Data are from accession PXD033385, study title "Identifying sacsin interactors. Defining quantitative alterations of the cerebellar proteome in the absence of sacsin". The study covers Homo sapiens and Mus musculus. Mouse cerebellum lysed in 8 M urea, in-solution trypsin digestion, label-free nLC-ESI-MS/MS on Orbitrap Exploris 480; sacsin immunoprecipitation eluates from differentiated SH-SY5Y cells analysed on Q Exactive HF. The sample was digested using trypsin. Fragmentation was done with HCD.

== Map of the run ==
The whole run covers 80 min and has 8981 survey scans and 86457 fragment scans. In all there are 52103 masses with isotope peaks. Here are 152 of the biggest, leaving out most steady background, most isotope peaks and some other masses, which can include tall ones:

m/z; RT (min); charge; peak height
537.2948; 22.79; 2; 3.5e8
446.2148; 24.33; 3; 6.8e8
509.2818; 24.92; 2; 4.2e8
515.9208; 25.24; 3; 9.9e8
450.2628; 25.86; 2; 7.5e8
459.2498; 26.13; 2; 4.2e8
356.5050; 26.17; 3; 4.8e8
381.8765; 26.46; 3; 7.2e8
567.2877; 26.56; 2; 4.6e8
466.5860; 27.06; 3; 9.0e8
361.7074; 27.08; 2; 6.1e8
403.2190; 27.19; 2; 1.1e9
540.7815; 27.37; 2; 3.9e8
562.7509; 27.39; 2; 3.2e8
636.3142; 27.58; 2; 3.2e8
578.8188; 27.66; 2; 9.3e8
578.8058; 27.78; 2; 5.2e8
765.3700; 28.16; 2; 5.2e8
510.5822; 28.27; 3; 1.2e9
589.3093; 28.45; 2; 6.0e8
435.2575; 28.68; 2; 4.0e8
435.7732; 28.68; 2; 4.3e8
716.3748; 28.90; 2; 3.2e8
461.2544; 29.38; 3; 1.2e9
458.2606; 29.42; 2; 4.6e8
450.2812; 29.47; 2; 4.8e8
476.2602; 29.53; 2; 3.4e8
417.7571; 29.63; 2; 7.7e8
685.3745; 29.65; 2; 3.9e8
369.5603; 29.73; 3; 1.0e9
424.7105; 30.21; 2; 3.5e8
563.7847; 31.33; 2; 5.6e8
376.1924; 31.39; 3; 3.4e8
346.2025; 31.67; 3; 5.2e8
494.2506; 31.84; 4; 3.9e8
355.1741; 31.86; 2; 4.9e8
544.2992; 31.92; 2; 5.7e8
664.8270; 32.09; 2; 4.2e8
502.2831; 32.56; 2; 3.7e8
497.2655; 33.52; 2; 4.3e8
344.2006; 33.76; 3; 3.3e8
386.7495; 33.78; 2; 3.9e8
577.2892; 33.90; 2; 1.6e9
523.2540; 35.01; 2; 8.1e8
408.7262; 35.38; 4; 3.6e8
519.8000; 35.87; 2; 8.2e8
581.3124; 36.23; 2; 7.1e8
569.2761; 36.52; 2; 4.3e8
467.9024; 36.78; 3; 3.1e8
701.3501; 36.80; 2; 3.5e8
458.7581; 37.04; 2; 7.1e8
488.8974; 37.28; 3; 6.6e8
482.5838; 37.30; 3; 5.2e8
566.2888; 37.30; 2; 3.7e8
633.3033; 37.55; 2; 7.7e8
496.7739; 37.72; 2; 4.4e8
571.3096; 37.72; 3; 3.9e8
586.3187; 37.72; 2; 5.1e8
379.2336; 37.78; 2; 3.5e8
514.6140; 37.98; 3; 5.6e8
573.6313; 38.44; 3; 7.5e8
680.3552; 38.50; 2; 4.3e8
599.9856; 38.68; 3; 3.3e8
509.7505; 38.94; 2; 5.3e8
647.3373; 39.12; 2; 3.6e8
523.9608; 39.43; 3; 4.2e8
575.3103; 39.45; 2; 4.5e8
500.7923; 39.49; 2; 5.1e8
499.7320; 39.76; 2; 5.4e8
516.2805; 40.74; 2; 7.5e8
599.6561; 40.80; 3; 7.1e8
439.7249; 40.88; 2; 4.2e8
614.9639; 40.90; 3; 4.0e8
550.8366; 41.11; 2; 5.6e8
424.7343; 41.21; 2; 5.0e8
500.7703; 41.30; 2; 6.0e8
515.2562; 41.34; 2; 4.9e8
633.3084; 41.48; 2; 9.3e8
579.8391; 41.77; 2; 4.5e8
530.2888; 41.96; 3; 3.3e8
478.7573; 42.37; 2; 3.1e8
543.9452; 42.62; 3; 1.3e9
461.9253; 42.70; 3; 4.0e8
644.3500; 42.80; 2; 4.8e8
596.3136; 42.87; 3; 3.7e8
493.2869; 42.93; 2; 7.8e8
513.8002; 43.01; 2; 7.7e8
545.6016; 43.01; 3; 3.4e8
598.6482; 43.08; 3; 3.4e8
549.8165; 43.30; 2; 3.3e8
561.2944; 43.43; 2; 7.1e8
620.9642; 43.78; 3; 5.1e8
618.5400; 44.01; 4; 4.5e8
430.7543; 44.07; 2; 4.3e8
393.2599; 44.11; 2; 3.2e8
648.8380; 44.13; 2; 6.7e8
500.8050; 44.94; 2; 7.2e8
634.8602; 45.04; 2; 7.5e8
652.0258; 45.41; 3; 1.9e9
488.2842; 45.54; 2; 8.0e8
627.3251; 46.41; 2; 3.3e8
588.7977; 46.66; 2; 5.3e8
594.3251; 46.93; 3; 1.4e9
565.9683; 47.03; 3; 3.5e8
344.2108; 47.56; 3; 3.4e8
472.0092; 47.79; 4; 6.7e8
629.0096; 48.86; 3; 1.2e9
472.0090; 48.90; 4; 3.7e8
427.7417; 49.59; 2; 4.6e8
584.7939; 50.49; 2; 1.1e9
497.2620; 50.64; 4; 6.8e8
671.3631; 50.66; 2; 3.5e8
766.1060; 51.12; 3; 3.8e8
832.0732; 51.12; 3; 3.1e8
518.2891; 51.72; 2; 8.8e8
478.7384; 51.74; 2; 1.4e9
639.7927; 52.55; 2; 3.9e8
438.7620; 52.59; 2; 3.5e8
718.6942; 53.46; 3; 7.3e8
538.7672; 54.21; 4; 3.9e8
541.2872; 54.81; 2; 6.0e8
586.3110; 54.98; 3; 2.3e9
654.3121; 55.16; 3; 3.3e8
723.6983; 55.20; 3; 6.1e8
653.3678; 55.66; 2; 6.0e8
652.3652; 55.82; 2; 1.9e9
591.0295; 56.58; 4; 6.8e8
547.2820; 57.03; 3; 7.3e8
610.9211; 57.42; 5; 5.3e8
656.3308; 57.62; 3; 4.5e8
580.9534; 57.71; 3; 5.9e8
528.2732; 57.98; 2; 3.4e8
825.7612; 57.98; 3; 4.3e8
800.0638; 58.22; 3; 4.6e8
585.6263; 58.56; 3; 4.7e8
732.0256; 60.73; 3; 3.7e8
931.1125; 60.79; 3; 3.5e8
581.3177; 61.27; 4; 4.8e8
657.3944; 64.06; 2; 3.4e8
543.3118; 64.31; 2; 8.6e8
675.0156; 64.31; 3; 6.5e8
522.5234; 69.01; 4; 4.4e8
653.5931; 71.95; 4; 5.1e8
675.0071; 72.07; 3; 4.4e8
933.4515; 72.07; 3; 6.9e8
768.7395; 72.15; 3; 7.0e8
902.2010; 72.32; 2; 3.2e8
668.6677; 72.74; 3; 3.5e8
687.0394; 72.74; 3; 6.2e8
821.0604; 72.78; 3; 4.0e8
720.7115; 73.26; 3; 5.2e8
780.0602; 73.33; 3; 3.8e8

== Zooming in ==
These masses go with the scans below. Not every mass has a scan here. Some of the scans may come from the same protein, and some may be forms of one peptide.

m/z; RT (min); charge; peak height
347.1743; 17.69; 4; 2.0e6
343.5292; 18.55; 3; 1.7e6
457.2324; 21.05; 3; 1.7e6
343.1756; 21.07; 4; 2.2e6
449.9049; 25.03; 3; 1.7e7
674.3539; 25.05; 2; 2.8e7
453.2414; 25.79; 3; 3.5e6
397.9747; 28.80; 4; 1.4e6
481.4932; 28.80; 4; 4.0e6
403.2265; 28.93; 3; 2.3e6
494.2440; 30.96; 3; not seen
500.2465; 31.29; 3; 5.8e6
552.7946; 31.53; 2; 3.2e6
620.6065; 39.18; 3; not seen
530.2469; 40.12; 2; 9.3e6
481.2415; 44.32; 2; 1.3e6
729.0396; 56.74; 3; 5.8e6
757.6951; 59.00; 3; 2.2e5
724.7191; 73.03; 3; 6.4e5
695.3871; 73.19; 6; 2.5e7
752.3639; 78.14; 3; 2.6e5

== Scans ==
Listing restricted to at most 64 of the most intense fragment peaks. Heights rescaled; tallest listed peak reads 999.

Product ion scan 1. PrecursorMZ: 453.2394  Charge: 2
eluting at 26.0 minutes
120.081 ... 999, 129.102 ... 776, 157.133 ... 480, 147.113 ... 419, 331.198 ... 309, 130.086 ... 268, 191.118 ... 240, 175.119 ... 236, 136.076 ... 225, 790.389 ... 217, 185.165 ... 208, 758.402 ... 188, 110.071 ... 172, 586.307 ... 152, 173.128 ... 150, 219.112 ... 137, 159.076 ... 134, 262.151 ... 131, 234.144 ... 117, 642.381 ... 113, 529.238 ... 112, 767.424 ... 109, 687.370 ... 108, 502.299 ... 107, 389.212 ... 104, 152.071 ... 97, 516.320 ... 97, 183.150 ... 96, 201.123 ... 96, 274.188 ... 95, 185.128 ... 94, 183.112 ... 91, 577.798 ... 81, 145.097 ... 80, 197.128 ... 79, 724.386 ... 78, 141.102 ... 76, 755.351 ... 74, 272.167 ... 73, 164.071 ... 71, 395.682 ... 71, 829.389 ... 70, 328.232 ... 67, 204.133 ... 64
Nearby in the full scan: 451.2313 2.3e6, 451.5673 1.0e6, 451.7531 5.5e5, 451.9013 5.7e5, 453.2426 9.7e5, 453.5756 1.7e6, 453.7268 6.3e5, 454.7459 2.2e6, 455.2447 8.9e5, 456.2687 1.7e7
Potential peptides:
* FAENIPSK 98%
Fragment matches: 147.113 is y1 +K; 234.144 is y2 +S; 331.198 is y3 +P; 687.370 is y6 +ENI; 758.402 is y7 +A; 219.112 is b2 +FA; 129.102 is y1-H2O; 130.086 is y1-NH3; 191.118 is a2; 120.081 is imm F

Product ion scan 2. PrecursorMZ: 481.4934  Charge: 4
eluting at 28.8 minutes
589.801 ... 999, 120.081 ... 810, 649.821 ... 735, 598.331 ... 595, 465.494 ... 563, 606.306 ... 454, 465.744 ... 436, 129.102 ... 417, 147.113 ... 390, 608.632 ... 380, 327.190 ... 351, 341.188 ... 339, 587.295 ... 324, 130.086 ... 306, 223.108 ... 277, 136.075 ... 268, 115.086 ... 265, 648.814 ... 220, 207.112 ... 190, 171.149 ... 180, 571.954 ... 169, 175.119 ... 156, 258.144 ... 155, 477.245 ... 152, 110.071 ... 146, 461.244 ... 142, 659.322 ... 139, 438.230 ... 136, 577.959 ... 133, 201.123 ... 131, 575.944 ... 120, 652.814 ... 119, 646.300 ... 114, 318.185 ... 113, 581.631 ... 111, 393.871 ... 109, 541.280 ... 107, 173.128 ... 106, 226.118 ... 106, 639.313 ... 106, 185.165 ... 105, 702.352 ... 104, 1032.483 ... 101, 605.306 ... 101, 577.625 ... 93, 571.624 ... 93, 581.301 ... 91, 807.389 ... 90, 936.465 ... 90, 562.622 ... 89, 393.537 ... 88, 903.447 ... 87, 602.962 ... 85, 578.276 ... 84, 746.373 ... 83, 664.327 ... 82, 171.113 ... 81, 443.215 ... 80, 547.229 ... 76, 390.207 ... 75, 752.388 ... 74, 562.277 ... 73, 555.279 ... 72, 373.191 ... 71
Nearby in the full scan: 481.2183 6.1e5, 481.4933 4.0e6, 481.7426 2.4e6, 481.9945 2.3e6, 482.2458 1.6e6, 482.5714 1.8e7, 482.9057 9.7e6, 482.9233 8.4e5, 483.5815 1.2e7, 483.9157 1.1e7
Potential peptides:
* VVRGEGM(+15.99)PQYRNPFEK 90%
Fragment matches: 147.113 is y1 +K; 477.245 is y7(2+); 541.280 is y8(2+) +Q; 589.801 is y9(2+) +P; 393.537 is y9(3+); 608.632 is y15(3+); 598.331 is b6; 373.191 is b7(2+) +M(+15.99); 702.352 is b12(2+); 129.102 is y1-H2O; 130.086 is y1-NH3; 258.144 is y2-H2O; 936.465 is y7-NH3; 903.447 is y15-H2O(2+); 581.301 is b6-NH3; 171.149 is a2; 465.494 is precursor-CH4SO(4+); 562.277 is QYRN internal; 659.322 is PQYRN internal; 120.081 is imm F; 136.075 is imm Y; 393.871 is y9(3+) 13C; 465.744 is precursor-CH4SO(4+) 13C

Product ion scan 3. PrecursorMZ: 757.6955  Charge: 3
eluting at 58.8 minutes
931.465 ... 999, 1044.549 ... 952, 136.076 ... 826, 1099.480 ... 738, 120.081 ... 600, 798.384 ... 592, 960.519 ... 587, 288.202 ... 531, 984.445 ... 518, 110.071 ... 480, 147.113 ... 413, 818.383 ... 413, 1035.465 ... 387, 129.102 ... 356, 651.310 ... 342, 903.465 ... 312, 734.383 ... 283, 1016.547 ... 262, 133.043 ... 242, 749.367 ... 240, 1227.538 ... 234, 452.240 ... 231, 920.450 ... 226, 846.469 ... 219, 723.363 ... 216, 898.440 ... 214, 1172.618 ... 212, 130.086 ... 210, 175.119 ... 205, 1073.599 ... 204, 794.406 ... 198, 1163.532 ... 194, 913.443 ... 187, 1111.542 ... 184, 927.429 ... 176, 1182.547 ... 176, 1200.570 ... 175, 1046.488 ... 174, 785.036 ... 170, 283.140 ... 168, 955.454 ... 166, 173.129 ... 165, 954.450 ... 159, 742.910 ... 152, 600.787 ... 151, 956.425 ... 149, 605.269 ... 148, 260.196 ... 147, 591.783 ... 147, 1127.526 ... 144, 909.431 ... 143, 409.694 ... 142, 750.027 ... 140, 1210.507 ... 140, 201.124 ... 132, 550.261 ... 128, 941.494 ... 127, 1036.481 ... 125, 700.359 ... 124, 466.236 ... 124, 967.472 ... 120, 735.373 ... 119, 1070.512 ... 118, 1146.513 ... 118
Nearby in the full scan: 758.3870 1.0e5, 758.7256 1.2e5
Potential peptides:
* C(+57.02)SVIRDSLLQDGEFTM(+15.99)DLR 99%
Fragment matches: 175.119 is y1 +R; 288.202 is y2 +L; 550.261 is y4 +M(+15.99)D; 651.310 is y5 +T; 798.384 is y6 +F; 927.429 is y7 +E; 984.445 is y8 +G; 1099.480 is y9 +D; 1227.538 is y10 +Q; 818.383 is b7; 409.694 is b7(2+); 931.465 is b8 +L; 466.236 is b8(2+); 1044.549 is b9 +L; 1172.618 is b10 +Q; 734.383 is y6-CH4SO; 909.431 is y7-H2O; 920.450 is y8-CH4SO; 1163.532 is y10-CH4SO; 1210.507 is y10-NH3; 605.269 is y10-H2O(2+); 954.450 is y16-NH3(2+); 913.443 is b8-H2O; 133.043 is a1; 903.465 is a8; 173.129 is SL-CO internal; 201.124 is SL internal; 120.081 is imm F

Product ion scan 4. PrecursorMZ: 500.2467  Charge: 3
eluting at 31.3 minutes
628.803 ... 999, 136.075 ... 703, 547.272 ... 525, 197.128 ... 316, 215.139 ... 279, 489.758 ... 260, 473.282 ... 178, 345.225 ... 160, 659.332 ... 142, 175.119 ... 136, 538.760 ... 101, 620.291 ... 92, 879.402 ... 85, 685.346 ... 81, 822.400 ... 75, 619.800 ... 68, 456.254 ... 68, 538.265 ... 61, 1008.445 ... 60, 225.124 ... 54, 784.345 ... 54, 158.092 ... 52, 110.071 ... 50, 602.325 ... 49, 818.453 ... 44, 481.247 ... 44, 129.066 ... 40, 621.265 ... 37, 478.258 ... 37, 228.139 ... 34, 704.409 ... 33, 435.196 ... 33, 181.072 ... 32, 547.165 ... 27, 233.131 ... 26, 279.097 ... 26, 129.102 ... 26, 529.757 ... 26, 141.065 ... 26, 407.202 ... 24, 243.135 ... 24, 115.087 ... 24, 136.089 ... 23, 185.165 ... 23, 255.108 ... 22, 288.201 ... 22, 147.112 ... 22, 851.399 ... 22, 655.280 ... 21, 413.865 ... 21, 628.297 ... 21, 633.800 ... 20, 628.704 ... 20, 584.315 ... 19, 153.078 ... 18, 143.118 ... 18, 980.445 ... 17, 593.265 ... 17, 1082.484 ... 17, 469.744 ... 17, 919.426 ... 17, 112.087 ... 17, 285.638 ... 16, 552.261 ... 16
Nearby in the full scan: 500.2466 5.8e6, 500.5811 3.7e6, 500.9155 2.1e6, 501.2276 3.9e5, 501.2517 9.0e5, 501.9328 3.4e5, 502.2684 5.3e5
Potential peptides:
* ELYDRYGEQGLR 99%
Fragment matches: 175.119 is y1 +R; 288.201 is y2 +L; 345.225 is y3 +G; 473.282 is y4 +Q; 602.325 is y5 +E; 489.758 is y8(2+) +RYG; 547.272 is y9(2+) +D; 628.803 is y10(2+) +Y; 685.346 is y11(2+) +L; 243.135 is b2 +EL; 158.092 is y1-NH3; 456.254 is y4-NH3; 584.315 is y5-H2O; 481.247 is y8-NH3(2+); 538.265 is y9-H2O(2+); 538.760 is y9-NH3(2+); 619.800 is y10-H2O(2+); 620.291 is y10-NH3(2+); 225.124 is b2-H2O; 879.402 is b7-H2O; 1008.445 is b8-H2O; 215.139 is a2; 279.097 is YD internal; 435.196 is YDR internal; 112.087 is imm R-NH3; 136.075 is imm Y

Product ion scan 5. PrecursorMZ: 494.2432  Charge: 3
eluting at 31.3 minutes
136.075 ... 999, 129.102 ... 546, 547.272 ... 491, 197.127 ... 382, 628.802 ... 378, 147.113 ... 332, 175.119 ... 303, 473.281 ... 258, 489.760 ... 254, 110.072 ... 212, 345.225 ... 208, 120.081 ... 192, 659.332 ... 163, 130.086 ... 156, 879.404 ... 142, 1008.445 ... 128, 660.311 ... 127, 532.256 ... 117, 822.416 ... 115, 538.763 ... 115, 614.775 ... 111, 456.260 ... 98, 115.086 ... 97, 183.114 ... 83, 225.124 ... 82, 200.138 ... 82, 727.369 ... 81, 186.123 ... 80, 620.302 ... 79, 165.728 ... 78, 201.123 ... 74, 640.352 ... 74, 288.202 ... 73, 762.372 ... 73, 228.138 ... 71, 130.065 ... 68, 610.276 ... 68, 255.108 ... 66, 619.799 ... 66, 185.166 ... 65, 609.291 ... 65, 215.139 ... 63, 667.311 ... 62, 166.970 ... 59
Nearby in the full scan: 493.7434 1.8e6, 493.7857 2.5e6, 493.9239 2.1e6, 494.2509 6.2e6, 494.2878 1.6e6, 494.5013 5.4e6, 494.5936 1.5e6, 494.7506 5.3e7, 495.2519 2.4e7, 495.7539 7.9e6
Against scan 4, the neutral mass is about 18.01 Da lighter. Recurring here: scan 4's y1, y2, y3, y4, y8(2+), y9(2+) and y10(2+). Shifted by that mass: scan 4's b2 to 225.124.
Potential peptides:
* (-18.01)-ELYDRYGEQGLR 70%
Fragment matches: 175.119 is y1 +R; 288.202 is y2 +L; 345.225 is y3 +G; 473.281 is y4 +Q; 822.416 is y7 +YGE; 489.760 is y8(2+) +R; 547.272 is y9(2+) +D; 628.802 is y10(2+) +Y; 225.124 is b2 +(-18.01)-EL; 879.404 is b7; 1008.445 is b8 +E; 456.260 is y4-NH3; 538.763 is y9-NH3(2+); 619.799 is y10-H2O(2+); 620.302 is y10-NH3(2+); 197.127 is a2; 136.075 is imm Y

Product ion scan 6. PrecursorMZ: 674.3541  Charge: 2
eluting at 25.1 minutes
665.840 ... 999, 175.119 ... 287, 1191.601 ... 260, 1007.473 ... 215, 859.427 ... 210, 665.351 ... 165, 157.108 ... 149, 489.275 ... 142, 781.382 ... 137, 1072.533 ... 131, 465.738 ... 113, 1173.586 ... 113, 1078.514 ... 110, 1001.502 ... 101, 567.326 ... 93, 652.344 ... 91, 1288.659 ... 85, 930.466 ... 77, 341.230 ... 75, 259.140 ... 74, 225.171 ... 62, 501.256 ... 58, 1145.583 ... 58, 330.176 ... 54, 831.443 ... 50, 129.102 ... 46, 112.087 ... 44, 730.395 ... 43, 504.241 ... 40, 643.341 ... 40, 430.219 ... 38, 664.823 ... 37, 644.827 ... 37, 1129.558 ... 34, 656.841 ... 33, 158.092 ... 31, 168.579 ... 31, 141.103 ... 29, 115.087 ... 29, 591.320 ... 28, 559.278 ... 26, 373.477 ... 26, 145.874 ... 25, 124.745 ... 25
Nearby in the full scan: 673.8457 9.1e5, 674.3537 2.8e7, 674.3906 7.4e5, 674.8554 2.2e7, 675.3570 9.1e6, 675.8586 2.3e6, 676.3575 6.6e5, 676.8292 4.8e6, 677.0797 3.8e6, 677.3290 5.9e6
Potential peptides:
* RLAPEYEAAATR 99%
Fragment matches: 175.119 is y1 +R; 489.275 is y5; 781.382 is y7 +YE; 1007.473 is y9 +PE; 504.241 is y9(2+); 1078.514 is y10 +A; 1191.601 is y11 +L; 341.230 is b3 +RLA; 567.326 is b5 +PE; 730.395 is b6 +Y; 859.427 is b7 +E; 430.219 is b7(2+); 930.466 is b8 +A; 465.738 is b8(2+); 1001.502 is b9 +A; 501.256 is b9(2+); 1072.533 is b10 +A; 1173.586 is b11 +T; 157.108 is y1-H2O; 158.092 is y1-NH3; 259.140 is y2-NH3; 330.176 is y3-NH3; 665.351 is precursor-H2O(2+); 665.840 is precursor-NH3(2+); 112.087 is imm R-NH3

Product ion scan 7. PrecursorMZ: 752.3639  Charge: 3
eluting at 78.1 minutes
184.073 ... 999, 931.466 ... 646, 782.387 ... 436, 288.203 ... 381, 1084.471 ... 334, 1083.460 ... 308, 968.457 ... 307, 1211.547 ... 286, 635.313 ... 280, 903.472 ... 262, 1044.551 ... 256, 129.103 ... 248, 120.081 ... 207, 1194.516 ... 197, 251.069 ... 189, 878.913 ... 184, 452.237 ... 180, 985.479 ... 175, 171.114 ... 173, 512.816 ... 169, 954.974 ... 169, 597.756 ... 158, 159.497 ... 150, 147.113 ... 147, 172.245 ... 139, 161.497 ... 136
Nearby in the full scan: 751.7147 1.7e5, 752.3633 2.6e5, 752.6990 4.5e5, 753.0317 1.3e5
Compared with scan 3, this peptide measures about 15.99 Da lighter. The peaks in common include scan 3's b8, b9 and y2. Moved by the same mass: that scan's y5 to 635.313, y6 to 782.387, y8 to 968.457, y10 to 1211.547.
Potential peptides:
* C(+57.02)SVIRDSLLQDGEFTMDLR 90%
Fragment matches: 288.203 is y2 +LR; 635.313 is y5 +TMD; 782.387 is y6 +F; 968.457 is y8 +GE; 1083.460 is y9 +D; 1211.547 is y10 +Q; 954.974 is y16(2+); 931.466 is b8; 1044.551 is b9 +L; 1194.516 is y10-NH3; 597.756 is y10-NH3(2+); 903.472 is a8; 120.081 is imm F; 1084.471 is y9 13C

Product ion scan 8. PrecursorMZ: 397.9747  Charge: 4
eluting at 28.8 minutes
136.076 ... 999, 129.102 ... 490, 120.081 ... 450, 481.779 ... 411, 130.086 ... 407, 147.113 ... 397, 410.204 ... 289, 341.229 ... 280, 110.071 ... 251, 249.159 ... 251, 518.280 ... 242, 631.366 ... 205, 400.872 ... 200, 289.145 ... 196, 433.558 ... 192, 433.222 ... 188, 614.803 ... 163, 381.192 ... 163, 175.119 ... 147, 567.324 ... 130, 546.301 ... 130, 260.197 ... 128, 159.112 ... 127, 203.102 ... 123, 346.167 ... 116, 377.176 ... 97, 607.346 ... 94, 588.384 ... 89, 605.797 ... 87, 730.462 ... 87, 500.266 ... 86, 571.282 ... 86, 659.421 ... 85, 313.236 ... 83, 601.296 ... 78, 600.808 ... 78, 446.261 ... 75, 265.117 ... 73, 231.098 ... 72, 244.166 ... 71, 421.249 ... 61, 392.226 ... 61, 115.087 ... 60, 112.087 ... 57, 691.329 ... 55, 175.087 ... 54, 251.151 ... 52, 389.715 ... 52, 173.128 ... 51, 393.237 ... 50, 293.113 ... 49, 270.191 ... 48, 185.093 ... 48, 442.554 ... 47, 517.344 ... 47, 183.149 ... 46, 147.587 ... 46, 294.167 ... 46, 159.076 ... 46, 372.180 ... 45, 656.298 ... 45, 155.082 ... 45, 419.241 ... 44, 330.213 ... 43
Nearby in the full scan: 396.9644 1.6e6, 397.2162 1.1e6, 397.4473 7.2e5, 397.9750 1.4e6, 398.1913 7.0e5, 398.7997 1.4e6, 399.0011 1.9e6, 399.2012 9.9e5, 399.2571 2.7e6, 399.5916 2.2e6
Against scan 6, the neutral mass is about 241.18 Da heavier. Recurring here: scan 6's b3 and b5. Shifted by that mass: that scan's y5 to 730.462 (y7 here).
Potential peptides:
* RLAPEYEAAATRLK 99%
Fragment matches: 147.113 is y1 +K; 260.197 is y2 +L; 517.344 is y4 +TR; 588.384 is y5 +A; 659.421 is y6 +A; 330.213 is y6(2+); 730.462 is y7 +A; 270.191 is b2 +RL; 341.229 is b3 +A; 567.324 is b5 +PE; 129.102 is y1-H2O; 130.086 is y1-NH3; 313.236 is a3; 112.087 is imm R-NH3; 136.076 is imm Y

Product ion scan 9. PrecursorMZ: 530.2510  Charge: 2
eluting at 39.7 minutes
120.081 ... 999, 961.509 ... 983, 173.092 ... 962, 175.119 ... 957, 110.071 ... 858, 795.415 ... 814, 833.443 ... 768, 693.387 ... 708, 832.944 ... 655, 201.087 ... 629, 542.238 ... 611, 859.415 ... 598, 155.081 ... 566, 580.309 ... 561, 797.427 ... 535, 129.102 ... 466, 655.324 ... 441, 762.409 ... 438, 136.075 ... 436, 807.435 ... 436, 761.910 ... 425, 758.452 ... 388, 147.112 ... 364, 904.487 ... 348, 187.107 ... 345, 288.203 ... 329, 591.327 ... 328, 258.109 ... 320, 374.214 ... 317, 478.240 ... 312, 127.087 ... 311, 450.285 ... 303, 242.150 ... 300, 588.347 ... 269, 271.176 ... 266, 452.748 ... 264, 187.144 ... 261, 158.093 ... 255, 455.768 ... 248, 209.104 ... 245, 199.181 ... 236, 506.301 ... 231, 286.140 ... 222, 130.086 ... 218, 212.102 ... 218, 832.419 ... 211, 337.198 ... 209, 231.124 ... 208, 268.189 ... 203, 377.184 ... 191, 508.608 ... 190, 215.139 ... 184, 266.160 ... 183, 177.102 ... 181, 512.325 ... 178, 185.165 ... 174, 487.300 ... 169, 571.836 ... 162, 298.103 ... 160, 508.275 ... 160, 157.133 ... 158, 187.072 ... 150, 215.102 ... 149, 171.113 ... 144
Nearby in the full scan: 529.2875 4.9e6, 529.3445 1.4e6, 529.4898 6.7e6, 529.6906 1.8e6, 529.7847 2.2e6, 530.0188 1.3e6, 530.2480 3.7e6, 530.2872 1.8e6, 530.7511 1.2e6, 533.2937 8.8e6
Potential peptides:
* AEGFLGM(+15.99)YR 99%
Fragment matches: 175.119 is y1 +R; 542.238 is y4 +GM(+15.99)Y; 655.324 is y5 +L; 859.415 is y7 +GF; 201.087 is b2 +AE; 258.109 is b3 +G; 158.093 is y1-NH3; 478.240 is y4-CH4SO; 591.327 is y5-CH4SO; 795.415 is y7-CH4SO; 173.092 is a2; 120.081 is imm F; 136.075 is imm Y
Looks chimeric with: KHALLEADVAAHQDRIDGITIQAR, 5+, precursor 529.09. Ions: 266.160 is b2; 337.198 is b3; 374.214 is y3; 450.285 is b4; 487.300 is y4; 588.347 is y5; 758.452 is y7

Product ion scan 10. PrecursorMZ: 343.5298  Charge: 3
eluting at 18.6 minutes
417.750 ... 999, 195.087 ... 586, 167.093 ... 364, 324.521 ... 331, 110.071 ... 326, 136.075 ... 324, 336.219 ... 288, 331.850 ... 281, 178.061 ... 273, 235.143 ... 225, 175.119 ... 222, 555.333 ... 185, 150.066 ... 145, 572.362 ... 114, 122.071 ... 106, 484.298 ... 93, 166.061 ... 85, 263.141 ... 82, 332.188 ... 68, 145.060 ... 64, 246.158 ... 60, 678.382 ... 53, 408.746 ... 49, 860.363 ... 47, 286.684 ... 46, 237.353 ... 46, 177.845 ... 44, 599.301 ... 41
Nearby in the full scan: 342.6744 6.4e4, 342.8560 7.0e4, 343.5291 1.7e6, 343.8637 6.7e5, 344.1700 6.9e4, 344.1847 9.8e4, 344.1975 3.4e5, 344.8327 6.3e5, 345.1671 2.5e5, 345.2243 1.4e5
Potential peptides:
* GHYVAGLRR 99%
Fragment matches: 175.119 is y1 +R; 572.362 is y5; 286.684 is y5(2+); 336.219 is y6(2+) +V; 417.750 is y7(2+) +Y; 324.521 is y8(3+) +H; 195.087 is b2 +GH; 484.298 is y4-NH3; 555.333 is y5-NH3; 167.093 is a2; 235.143 is YV-CO internal; 263.141 is YV internal; 110.071 is imm H; 136.075 is imm Y

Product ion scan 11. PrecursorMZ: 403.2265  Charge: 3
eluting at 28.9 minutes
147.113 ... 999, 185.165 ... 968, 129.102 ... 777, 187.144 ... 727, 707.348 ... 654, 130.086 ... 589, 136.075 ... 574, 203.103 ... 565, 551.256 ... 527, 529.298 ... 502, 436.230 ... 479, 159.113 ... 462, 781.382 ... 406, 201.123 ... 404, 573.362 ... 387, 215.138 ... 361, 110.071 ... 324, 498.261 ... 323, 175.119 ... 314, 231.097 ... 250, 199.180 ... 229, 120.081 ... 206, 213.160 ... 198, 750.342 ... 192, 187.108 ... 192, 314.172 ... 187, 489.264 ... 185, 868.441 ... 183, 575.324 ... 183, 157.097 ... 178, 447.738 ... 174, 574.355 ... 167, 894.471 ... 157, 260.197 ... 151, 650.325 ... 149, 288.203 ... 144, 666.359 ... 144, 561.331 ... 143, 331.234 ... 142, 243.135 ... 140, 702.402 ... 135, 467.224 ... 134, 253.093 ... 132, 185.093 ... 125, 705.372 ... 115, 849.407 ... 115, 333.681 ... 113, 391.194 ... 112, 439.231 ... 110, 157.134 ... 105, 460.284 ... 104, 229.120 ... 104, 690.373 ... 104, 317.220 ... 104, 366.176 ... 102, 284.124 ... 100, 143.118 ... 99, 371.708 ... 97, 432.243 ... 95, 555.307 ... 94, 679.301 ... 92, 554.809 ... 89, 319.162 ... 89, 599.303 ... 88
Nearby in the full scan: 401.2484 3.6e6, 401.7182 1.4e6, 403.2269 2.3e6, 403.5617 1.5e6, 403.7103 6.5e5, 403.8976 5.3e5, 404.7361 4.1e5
Potential peptides:
* VLTLDHPDAVK 99%
Fragment matches: 147.113 is y1 +K; 317.220 is y3 +AV; 159.113 is y3(2+); 432.243 is y4 +D; 529.298 is y5 +P; 666.359 is y6 +H; 333.681 is y6(2+); 781.382 is y7 +D; 391.194 is y7(2+); 894.471 is y8 +L; 447.738 is y8(2+); 498.261 is y9(2+) +T; 554.809 is y10(2+) +L; 213.160 is b2 +VL; 129.102 is y1-H2O; 130.086 is y1-NH3; 185.165 is a2; 284.124 is PDA internal; 366.176 is LDH internal; 467.224 is TLDH internal; 110.071 is imm H; 555.307 is y10(2+) 13C

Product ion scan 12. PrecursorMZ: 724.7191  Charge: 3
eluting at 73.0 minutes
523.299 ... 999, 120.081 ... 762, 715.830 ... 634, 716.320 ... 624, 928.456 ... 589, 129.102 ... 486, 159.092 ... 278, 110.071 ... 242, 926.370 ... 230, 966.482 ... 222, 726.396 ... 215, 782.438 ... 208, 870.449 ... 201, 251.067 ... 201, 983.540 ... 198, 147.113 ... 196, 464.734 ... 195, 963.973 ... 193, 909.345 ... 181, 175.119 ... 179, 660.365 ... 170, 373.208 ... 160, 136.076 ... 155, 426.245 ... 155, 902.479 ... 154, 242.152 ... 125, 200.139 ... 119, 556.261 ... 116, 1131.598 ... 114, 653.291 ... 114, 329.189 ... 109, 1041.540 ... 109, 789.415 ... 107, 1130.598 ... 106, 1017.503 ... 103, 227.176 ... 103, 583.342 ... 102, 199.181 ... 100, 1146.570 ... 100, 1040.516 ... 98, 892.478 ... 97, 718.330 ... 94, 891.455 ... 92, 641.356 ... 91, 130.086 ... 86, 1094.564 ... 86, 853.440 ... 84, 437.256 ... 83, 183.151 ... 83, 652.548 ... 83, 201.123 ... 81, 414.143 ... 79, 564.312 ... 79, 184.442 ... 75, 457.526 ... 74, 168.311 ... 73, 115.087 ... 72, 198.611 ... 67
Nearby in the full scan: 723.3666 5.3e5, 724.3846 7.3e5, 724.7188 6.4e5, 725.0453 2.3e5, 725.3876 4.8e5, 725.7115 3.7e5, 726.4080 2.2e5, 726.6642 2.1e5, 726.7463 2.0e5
Potential peptides:
* AKAEGLWNLFLPLETDPEK at M+1 90%
Fragment matches: 147.113 is y1 +K; 373.208 is y3 +PE; 718.330 is y6 +ETD; 928.456 is y8 +PL; 464.734 is y8(2+); 1041.540 is y9 +L; 200.139 is b2 +AK; 870.449 is b8; 983.540 is b9 +L; 1130.598 is b10 +F; 129.102 is y1-H2O; 130.086 is y1-NH3; 891.455 is b16-NH3(2+); 556.261 is PLETD internal; 120.081 is imm F; 159.092 is imm W; 1131.598 is b10 13C

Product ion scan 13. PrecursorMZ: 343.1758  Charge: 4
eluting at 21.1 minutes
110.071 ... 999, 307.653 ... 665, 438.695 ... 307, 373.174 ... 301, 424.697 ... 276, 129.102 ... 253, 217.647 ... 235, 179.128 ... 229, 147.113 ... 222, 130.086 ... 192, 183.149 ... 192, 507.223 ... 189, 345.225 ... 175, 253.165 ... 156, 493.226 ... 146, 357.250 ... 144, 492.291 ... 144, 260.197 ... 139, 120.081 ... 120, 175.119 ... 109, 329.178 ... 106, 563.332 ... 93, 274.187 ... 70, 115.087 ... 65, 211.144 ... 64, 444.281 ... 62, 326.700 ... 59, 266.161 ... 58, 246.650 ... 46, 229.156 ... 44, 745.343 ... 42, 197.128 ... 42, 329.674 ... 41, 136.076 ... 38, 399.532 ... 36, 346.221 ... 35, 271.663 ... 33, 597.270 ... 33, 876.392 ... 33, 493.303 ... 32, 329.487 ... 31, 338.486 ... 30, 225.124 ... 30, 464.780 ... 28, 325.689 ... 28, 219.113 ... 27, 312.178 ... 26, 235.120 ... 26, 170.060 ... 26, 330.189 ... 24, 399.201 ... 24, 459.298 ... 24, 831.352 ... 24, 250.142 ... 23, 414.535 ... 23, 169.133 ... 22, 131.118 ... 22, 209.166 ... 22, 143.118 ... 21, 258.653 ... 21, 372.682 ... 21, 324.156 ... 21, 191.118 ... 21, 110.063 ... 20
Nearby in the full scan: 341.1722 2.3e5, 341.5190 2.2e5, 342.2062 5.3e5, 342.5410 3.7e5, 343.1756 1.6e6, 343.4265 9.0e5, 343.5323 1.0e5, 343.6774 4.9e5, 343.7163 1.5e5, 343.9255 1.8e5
Potential peptides:
* RRGEDMMHPLK 99%
Fragment matches: 147.113 is y1 +K; 260.197 is y2 +L; 357.250 is y3 +P; 179.128 is y3(2+); 250.142 is b4(2+); 307.653 is b5(2+) +D; 745.343 is b6 +M; 373.174 is b6(2+); 876.392 is b7 +M; 438.695 is b7(2+); 507.223 is b8(2+) +H; 338.486 is b8(3+); 129.102 is y1-H2O; 130.086 is y1-NH3; 597.270 is b5-NH3; 183.149 is PL-CO internal; 211.144 is PL internal; 235.120 is HP internal; 110.071 is imm H

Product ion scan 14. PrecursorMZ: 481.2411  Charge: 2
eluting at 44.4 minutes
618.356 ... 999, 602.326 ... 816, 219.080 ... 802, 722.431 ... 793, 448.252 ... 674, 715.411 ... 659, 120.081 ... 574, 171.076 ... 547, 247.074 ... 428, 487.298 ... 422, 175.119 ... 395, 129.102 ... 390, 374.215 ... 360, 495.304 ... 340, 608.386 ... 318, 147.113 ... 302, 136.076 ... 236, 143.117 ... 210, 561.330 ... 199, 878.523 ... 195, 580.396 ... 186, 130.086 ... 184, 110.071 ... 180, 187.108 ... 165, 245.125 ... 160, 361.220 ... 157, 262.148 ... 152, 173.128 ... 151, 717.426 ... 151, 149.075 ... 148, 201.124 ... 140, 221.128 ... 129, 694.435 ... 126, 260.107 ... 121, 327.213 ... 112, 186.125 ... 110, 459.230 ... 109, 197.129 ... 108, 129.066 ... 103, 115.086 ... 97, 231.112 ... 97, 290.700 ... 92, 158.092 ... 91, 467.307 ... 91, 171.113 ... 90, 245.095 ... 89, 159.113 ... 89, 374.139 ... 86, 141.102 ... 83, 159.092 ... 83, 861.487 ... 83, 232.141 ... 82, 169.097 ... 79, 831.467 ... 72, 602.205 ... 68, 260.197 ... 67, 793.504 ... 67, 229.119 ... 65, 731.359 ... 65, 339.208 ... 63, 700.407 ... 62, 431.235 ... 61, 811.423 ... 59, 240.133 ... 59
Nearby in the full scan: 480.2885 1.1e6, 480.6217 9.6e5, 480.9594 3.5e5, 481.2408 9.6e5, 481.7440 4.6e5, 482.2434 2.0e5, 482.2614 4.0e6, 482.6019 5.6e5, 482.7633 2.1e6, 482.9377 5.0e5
Potential peptides:
* DMLDLGAAR 99%
Fragment matches: 175.119 is y1 +R; 374.215 is y4 +GAA; 487.298 is y5 +L; 602.326 is y6 +D; 715.411 is y7 +L; 247.074 is b2 +DM; 158.092 is y1-NH3; 219.080 is a2

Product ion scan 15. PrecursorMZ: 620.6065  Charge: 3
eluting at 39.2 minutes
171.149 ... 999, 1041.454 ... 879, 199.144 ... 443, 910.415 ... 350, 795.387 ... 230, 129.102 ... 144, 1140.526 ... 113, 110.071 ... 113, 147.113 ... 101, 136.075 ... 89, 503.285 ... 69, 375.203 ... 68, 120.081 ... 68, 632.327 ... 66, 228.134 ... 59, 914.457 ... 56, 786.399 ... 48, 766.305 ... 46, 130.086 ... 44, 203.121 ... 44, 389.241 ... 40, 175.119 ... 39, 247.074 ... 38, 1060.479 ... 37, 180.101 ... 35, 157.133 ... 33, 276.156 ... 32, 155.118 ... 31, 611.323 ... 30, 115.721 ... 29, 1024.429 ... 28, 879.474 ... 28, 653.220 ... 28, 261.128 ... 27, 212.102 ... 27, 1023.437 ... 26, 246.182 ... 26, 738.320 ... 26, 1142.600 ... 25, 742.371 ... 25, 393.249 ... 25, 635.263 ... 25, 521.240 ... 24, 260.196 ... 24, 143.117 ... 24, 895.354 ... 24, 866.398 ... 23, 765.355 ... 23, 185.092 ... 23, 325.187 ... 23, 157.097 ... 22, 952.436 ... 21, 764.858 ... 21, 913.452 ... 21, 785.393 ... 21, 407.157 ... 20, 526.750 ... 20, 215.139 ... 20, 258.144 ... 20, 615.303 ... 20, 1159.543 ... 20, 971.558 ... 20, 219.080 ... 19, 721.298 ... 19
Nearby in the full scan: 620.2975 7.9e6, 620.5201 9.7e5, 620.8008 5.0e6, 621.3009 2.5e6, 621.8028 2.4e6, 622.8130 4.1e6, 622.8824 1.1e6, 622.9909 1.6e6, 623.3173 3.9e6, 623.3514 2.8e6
Potential peptides:
* ESDPFHSSSSDDFFKK 60%
Fragment matches: 147.113 is y1 +K; 1060.479 is y9; 764.858 is y13(2+); 129.102 is y1-H2O; 130.086 is y1-NH3; 110.071 is imm H; 120.081 is imm F; 765.355 is y13(2+) 13C
Looks chimeric with: VVMDYENLEK, 2+, precursor 620.30. Ions: 199.144 is b2; 276.156 is y2; 389.241 is y3; 503.285 is y4; 632.327 is y5; 795.387 is y6; 910.415 is y7; 1041.454 is y8; 1140.526 is y9

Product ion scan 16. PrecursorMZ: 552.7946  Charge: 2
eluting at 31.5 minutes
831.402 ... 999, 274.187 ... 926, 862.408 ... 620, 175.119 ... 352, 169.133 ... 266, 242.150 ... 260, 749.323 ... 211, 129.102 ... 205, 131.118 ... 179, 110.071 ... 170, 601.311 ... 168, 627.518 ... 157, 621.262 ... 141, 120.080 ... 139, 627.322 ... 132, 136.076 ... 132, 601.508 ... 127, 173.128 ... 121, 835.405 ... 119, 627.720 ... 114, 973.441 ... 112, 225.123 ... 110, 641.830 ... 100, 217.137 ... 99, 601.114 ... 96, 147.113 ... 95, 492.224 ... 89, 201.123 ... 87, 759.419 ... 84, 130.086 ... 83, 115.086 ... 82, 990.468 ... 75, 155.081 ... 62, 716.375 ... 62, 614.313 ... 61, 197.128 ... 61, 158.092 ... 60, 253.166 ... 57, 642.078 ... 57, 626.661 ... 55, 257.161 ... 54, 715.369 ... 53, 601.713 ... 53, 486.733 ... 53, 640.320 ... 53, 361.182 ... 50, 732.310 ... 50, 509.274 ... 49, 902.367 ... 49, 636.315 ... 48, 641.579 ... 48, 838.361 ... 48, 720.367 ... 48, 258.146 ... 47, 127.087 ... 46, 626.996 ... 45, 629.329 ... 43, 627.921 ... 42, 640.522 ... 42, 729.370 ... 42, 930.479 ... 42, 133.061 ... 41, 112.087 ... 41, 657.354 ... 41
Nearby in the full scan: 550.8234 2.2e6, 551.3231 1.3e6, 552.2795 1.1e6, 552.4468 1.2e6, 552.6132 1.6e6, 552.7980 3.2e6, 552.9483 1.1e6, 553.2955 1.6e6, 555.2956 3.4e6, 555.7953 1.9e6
Potential peptides:
* LRDMLSDVR 99%
Fragment matches: 175.119 is y1 +R; 274.187 is y2 +V; 720.367 is y6; 835.405 is y7 +D; 716.375 is b6; 831.402 is b7 +D; 930.479 is b8 +V; 158.092 is y1-NH3; 257.161 is y2-NH3; 253.166 is b2-NH3; 112.087 is imm R-NH3

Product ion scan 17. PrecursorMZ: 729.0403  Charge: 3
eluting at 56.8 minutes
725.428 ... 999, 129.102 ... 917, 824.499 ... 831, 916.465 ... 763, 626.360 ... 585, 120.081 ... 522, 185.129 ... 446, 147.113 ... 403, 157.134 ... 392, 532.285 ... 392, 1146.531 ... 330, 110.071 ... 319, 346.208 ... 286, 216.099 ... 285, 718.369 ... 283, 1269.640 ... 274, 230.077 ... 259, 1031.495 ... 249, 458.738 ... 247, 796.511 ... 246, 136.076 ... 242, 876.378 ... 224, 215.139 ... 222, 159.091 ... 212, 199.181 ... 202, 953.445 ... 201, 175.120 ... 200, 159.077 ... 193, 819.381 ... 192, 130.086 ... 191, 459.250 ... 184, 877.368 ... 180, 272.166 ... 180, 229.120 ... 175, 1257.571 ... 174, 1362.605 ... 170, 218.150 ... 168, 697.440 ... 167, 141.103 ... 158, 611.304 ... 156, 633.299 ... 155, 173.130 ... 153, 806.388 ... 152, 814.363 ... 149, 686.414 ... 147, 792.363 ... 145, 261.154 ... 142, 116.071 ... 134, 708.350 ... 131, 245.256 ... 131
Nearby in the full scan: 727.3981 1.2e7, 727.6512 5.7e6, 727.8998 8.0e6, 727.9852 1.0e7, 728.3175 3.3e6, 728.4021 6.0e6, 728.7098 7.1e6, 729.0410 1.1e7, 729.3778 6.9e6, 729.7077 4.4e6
Potential peptides:
* RQVLEVVSQDDPTWWQAK 99%
Fragment matches: 147.113 is y1 +K; 218.150 is y2 +A; 346.208 is y3 +Q; 532.285 is y4 +W; 718.369 is y5 +W; 916.465 is y7 +PT; 458.738 is y7(2+); 1031.495 is y8 +D; 1146.531 is y9 +D; 626.360 is b5; 725.428 is b6 +V; 824.499 is b7 +V; 1269.640 is b11; 129.102 is y1-H2O; 130.086 is y1-NH3; 1257.571 is y10-NH3; 697.440 is a6; 216.099 is SQ internal; 229.120 is EV internal; 159.091 is imm W

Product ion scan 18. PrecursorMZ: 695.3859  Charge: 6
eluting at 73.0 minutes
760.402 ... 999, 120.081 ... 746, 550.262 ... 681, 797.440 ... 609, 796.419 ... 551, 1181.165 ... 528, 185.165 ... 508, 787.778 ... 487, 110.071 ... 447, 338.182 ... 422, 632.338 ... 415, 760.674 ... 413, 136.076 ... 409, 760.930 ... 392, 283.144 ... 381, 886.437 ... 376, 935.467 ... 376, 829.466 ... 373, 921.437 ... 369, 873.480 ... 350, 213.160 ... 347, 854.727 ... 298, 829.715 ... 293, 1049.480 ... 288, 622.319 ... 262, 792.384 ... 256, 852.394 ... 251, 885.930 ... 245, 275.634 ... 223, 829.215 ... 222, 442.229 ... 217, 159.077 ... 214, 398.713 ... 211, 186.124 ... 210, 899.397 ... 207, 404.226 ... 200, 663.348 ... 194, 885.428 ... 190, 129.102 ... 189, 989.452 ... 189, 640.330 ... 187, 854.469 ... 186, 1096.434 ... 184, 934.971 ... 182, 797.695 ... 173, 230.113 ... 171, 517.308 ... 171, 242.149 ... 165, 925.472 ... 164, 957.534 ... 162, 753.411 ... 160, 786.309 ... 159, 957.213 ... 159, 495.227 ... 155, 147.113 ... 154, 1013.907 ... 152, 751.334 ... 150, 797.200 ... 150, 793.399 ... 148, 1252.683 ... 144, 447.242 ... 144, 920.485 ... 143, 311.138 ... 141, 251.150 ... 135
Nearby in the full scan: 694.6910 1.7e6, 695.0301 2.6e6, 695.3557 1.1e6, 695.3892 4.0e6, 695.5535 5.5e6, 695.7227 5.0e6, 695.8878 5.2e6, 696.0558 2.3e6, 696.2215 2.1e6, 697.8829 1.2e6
Potential peptides:
* QVDVPTLTGAFGILASHVPTLQVLRPGLVVVHTEDGTTTK 60%
Fragment matches: 147.113 is y1 +K; 852.394 is y8; 989.452 is y9 +H; 495.227 is y9(2+); 1181.165 is y22(2+); 787.778 is y22(3+); 442.229 is b4; 640.330 is b6 +PT; 753.411 is b7 +L; 854.469 is b8 +T; 129.102 is y1-H2O; 622.319 is b6-H2O; 230.113 is TGA internal; 338.182 is VHT internal; 110.071 is imm H; 120.081 is imm F

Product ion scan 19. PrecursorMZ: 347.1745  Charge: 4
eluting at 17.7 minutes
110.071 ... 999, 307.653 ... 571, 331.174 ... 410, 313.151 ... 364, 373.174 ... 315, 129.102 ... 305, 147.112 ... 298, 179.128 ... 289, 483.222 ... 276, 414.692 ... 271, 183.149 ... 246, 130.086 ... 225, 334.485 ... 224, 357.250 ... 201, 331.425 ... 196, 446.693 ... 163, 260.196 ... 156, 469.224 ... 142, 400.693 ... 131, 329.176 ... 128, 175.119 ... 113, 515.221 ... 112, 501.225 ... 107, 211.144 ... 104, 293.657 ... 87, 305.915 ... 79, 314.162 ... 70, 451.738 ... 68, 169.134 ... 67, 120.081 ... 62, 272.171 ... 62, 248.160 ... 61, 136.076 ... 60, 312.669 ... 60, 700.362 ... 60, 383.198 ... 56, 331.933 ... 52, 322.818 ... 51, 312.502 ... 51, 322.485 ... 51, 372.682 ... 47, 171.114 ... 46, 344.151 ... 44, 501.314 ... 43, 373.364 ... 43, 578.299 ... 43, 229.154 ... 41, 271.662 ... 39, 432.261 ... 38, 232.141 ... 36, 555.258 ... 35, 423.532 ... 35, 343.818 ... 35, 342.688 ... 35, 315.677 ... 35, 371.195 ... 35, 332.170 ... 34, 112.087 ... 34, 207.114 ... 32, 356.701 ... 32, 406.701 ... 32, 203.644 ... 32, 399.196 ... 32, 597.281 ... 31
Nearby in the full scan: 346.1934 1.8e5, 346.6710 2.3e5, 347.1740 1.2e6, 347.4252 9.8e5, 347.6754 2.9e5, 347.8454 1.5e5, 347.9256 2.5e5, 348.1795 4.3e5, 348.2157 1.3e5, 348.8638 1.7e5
Against scan 13, the neutral mass is about 15.99 Da heavier. The peaks in common include scan 13's b5(2+), b6(2+), y1, y2, y3 and y3(2+). Shifted by that mass, divided by the ion's charge: scan 13's b7(2+) to 446.693, b8(2+) to 515.221, b8(3+) to 343.818.
Potential peptides:
* RRGEDMM(+15.99)HPLK 90%
* RRGEDM(+15.99)MHPLK 5%
Fragment matches for the leading candidate: 147.112 is y1 +K; 260.196 is y2 +L; 357.250 is y3 +P; 179.128 is y3(2+); 307.653 is b5(2+); 373.174 is b6(2+) +M; 446.693 is b7(2+) +M(+15.99); 515.221 is b8(2+) +H; 343.818 is b8(3+); 129.102 is y1-H2O; 130.086 is y1-NH3; 331.174 is precursor-CH4SO(4+); 183.149 is PL-CO internal; 211.144 is PL internal; 110.071 is imm H; 112.087 is imm R-NH3; 331.425 is precursor-CH4SO(4+) 13C; 344.151 is b8(3+) 13C

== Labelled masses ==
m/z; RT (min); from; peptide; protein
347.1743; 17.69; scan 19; RRGEDMM(+15.99)HPLK (site uncertain); Dnaja2
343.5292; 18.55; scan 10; GHYVAGLRR; Mpp3
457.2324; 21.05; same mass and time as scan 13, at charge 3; RRGEDMMHPLK; Dnaja2
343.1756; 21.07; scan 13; RRGEDMMHPLK; Dnaja2
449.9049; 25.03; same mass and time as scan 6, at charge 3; RLAPEYEAAATR; Pdia3
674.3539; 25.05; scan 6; RLAPEYEAAATR; Pdia3
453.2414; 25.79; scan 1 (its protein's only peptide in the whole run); FAENIPSK; Rpgr (rests on one peptide)
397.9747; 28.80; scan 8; RLAPEYEAAATRLK; Pdia3
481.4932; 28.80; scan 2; VVRGEGM(+15.99)PQYRNPFEK; Dnaja2
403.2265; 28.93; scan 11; VLTLDHPDAVK; Ggps1
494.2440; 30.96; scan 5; (-18.01)-ELYDRYGEQGLR (uncertain); Dnaja2, if the peptide is right
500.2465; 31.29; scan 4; ELYDRYGEQGLR; Dnaja2
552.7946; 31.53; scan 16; LRDMLSDVR; Eps15l1
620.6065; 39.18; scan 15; ESDPFHSSSSDDFFKK (uncertain); Eps15l1, if the peptide is right
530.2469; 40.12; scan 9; AEGFLGM(+15.99)YR; Slc25a18
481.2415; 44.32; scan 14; DMLDLGAAR; Atp5f1d
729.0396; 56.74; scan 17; RQVLEVVSQDDPTWWQAK; Mpp3
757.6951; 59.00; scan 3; C(+57.02)SVIRDSLLQDGEFTM(+15.99)DLR; Pfn1
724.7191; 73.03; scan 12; AKAEGLWNLFLPLETDPEK at M+1; Acad10
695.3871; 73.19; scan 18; QVDVPTLTGAFGILASHVPTLQVLRPGLVVVHTEDGTTTK (uncertain); Atp5f1d, if the peptide is right
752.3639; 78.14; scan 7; C(+57.02)SVIRDSLLQDGEFTMDLR; Pfn1

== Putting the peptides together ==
- Scans 2, 4, 13 and 19: 3 peptides of DnaJ homolog subfamily A member 2 (Dnaja2, Q9QYJ0). These scans cover residues 64-75, 111-121 and 311-326 of its 412 residues. Scan 5 may belong here too.
- Scans 6 and 8: 2 peptides of Protein disulfide-isomerase A3 (Pdia3, P27773). These scans cover residues 62-75 of its 505 residues.
- Scans 10 and 17: 2 peptides of MAGUK p55 subfamily member 3 (Mpp3, O88910). These scans cover residues 257-274 and 333-341 of its 568 residues.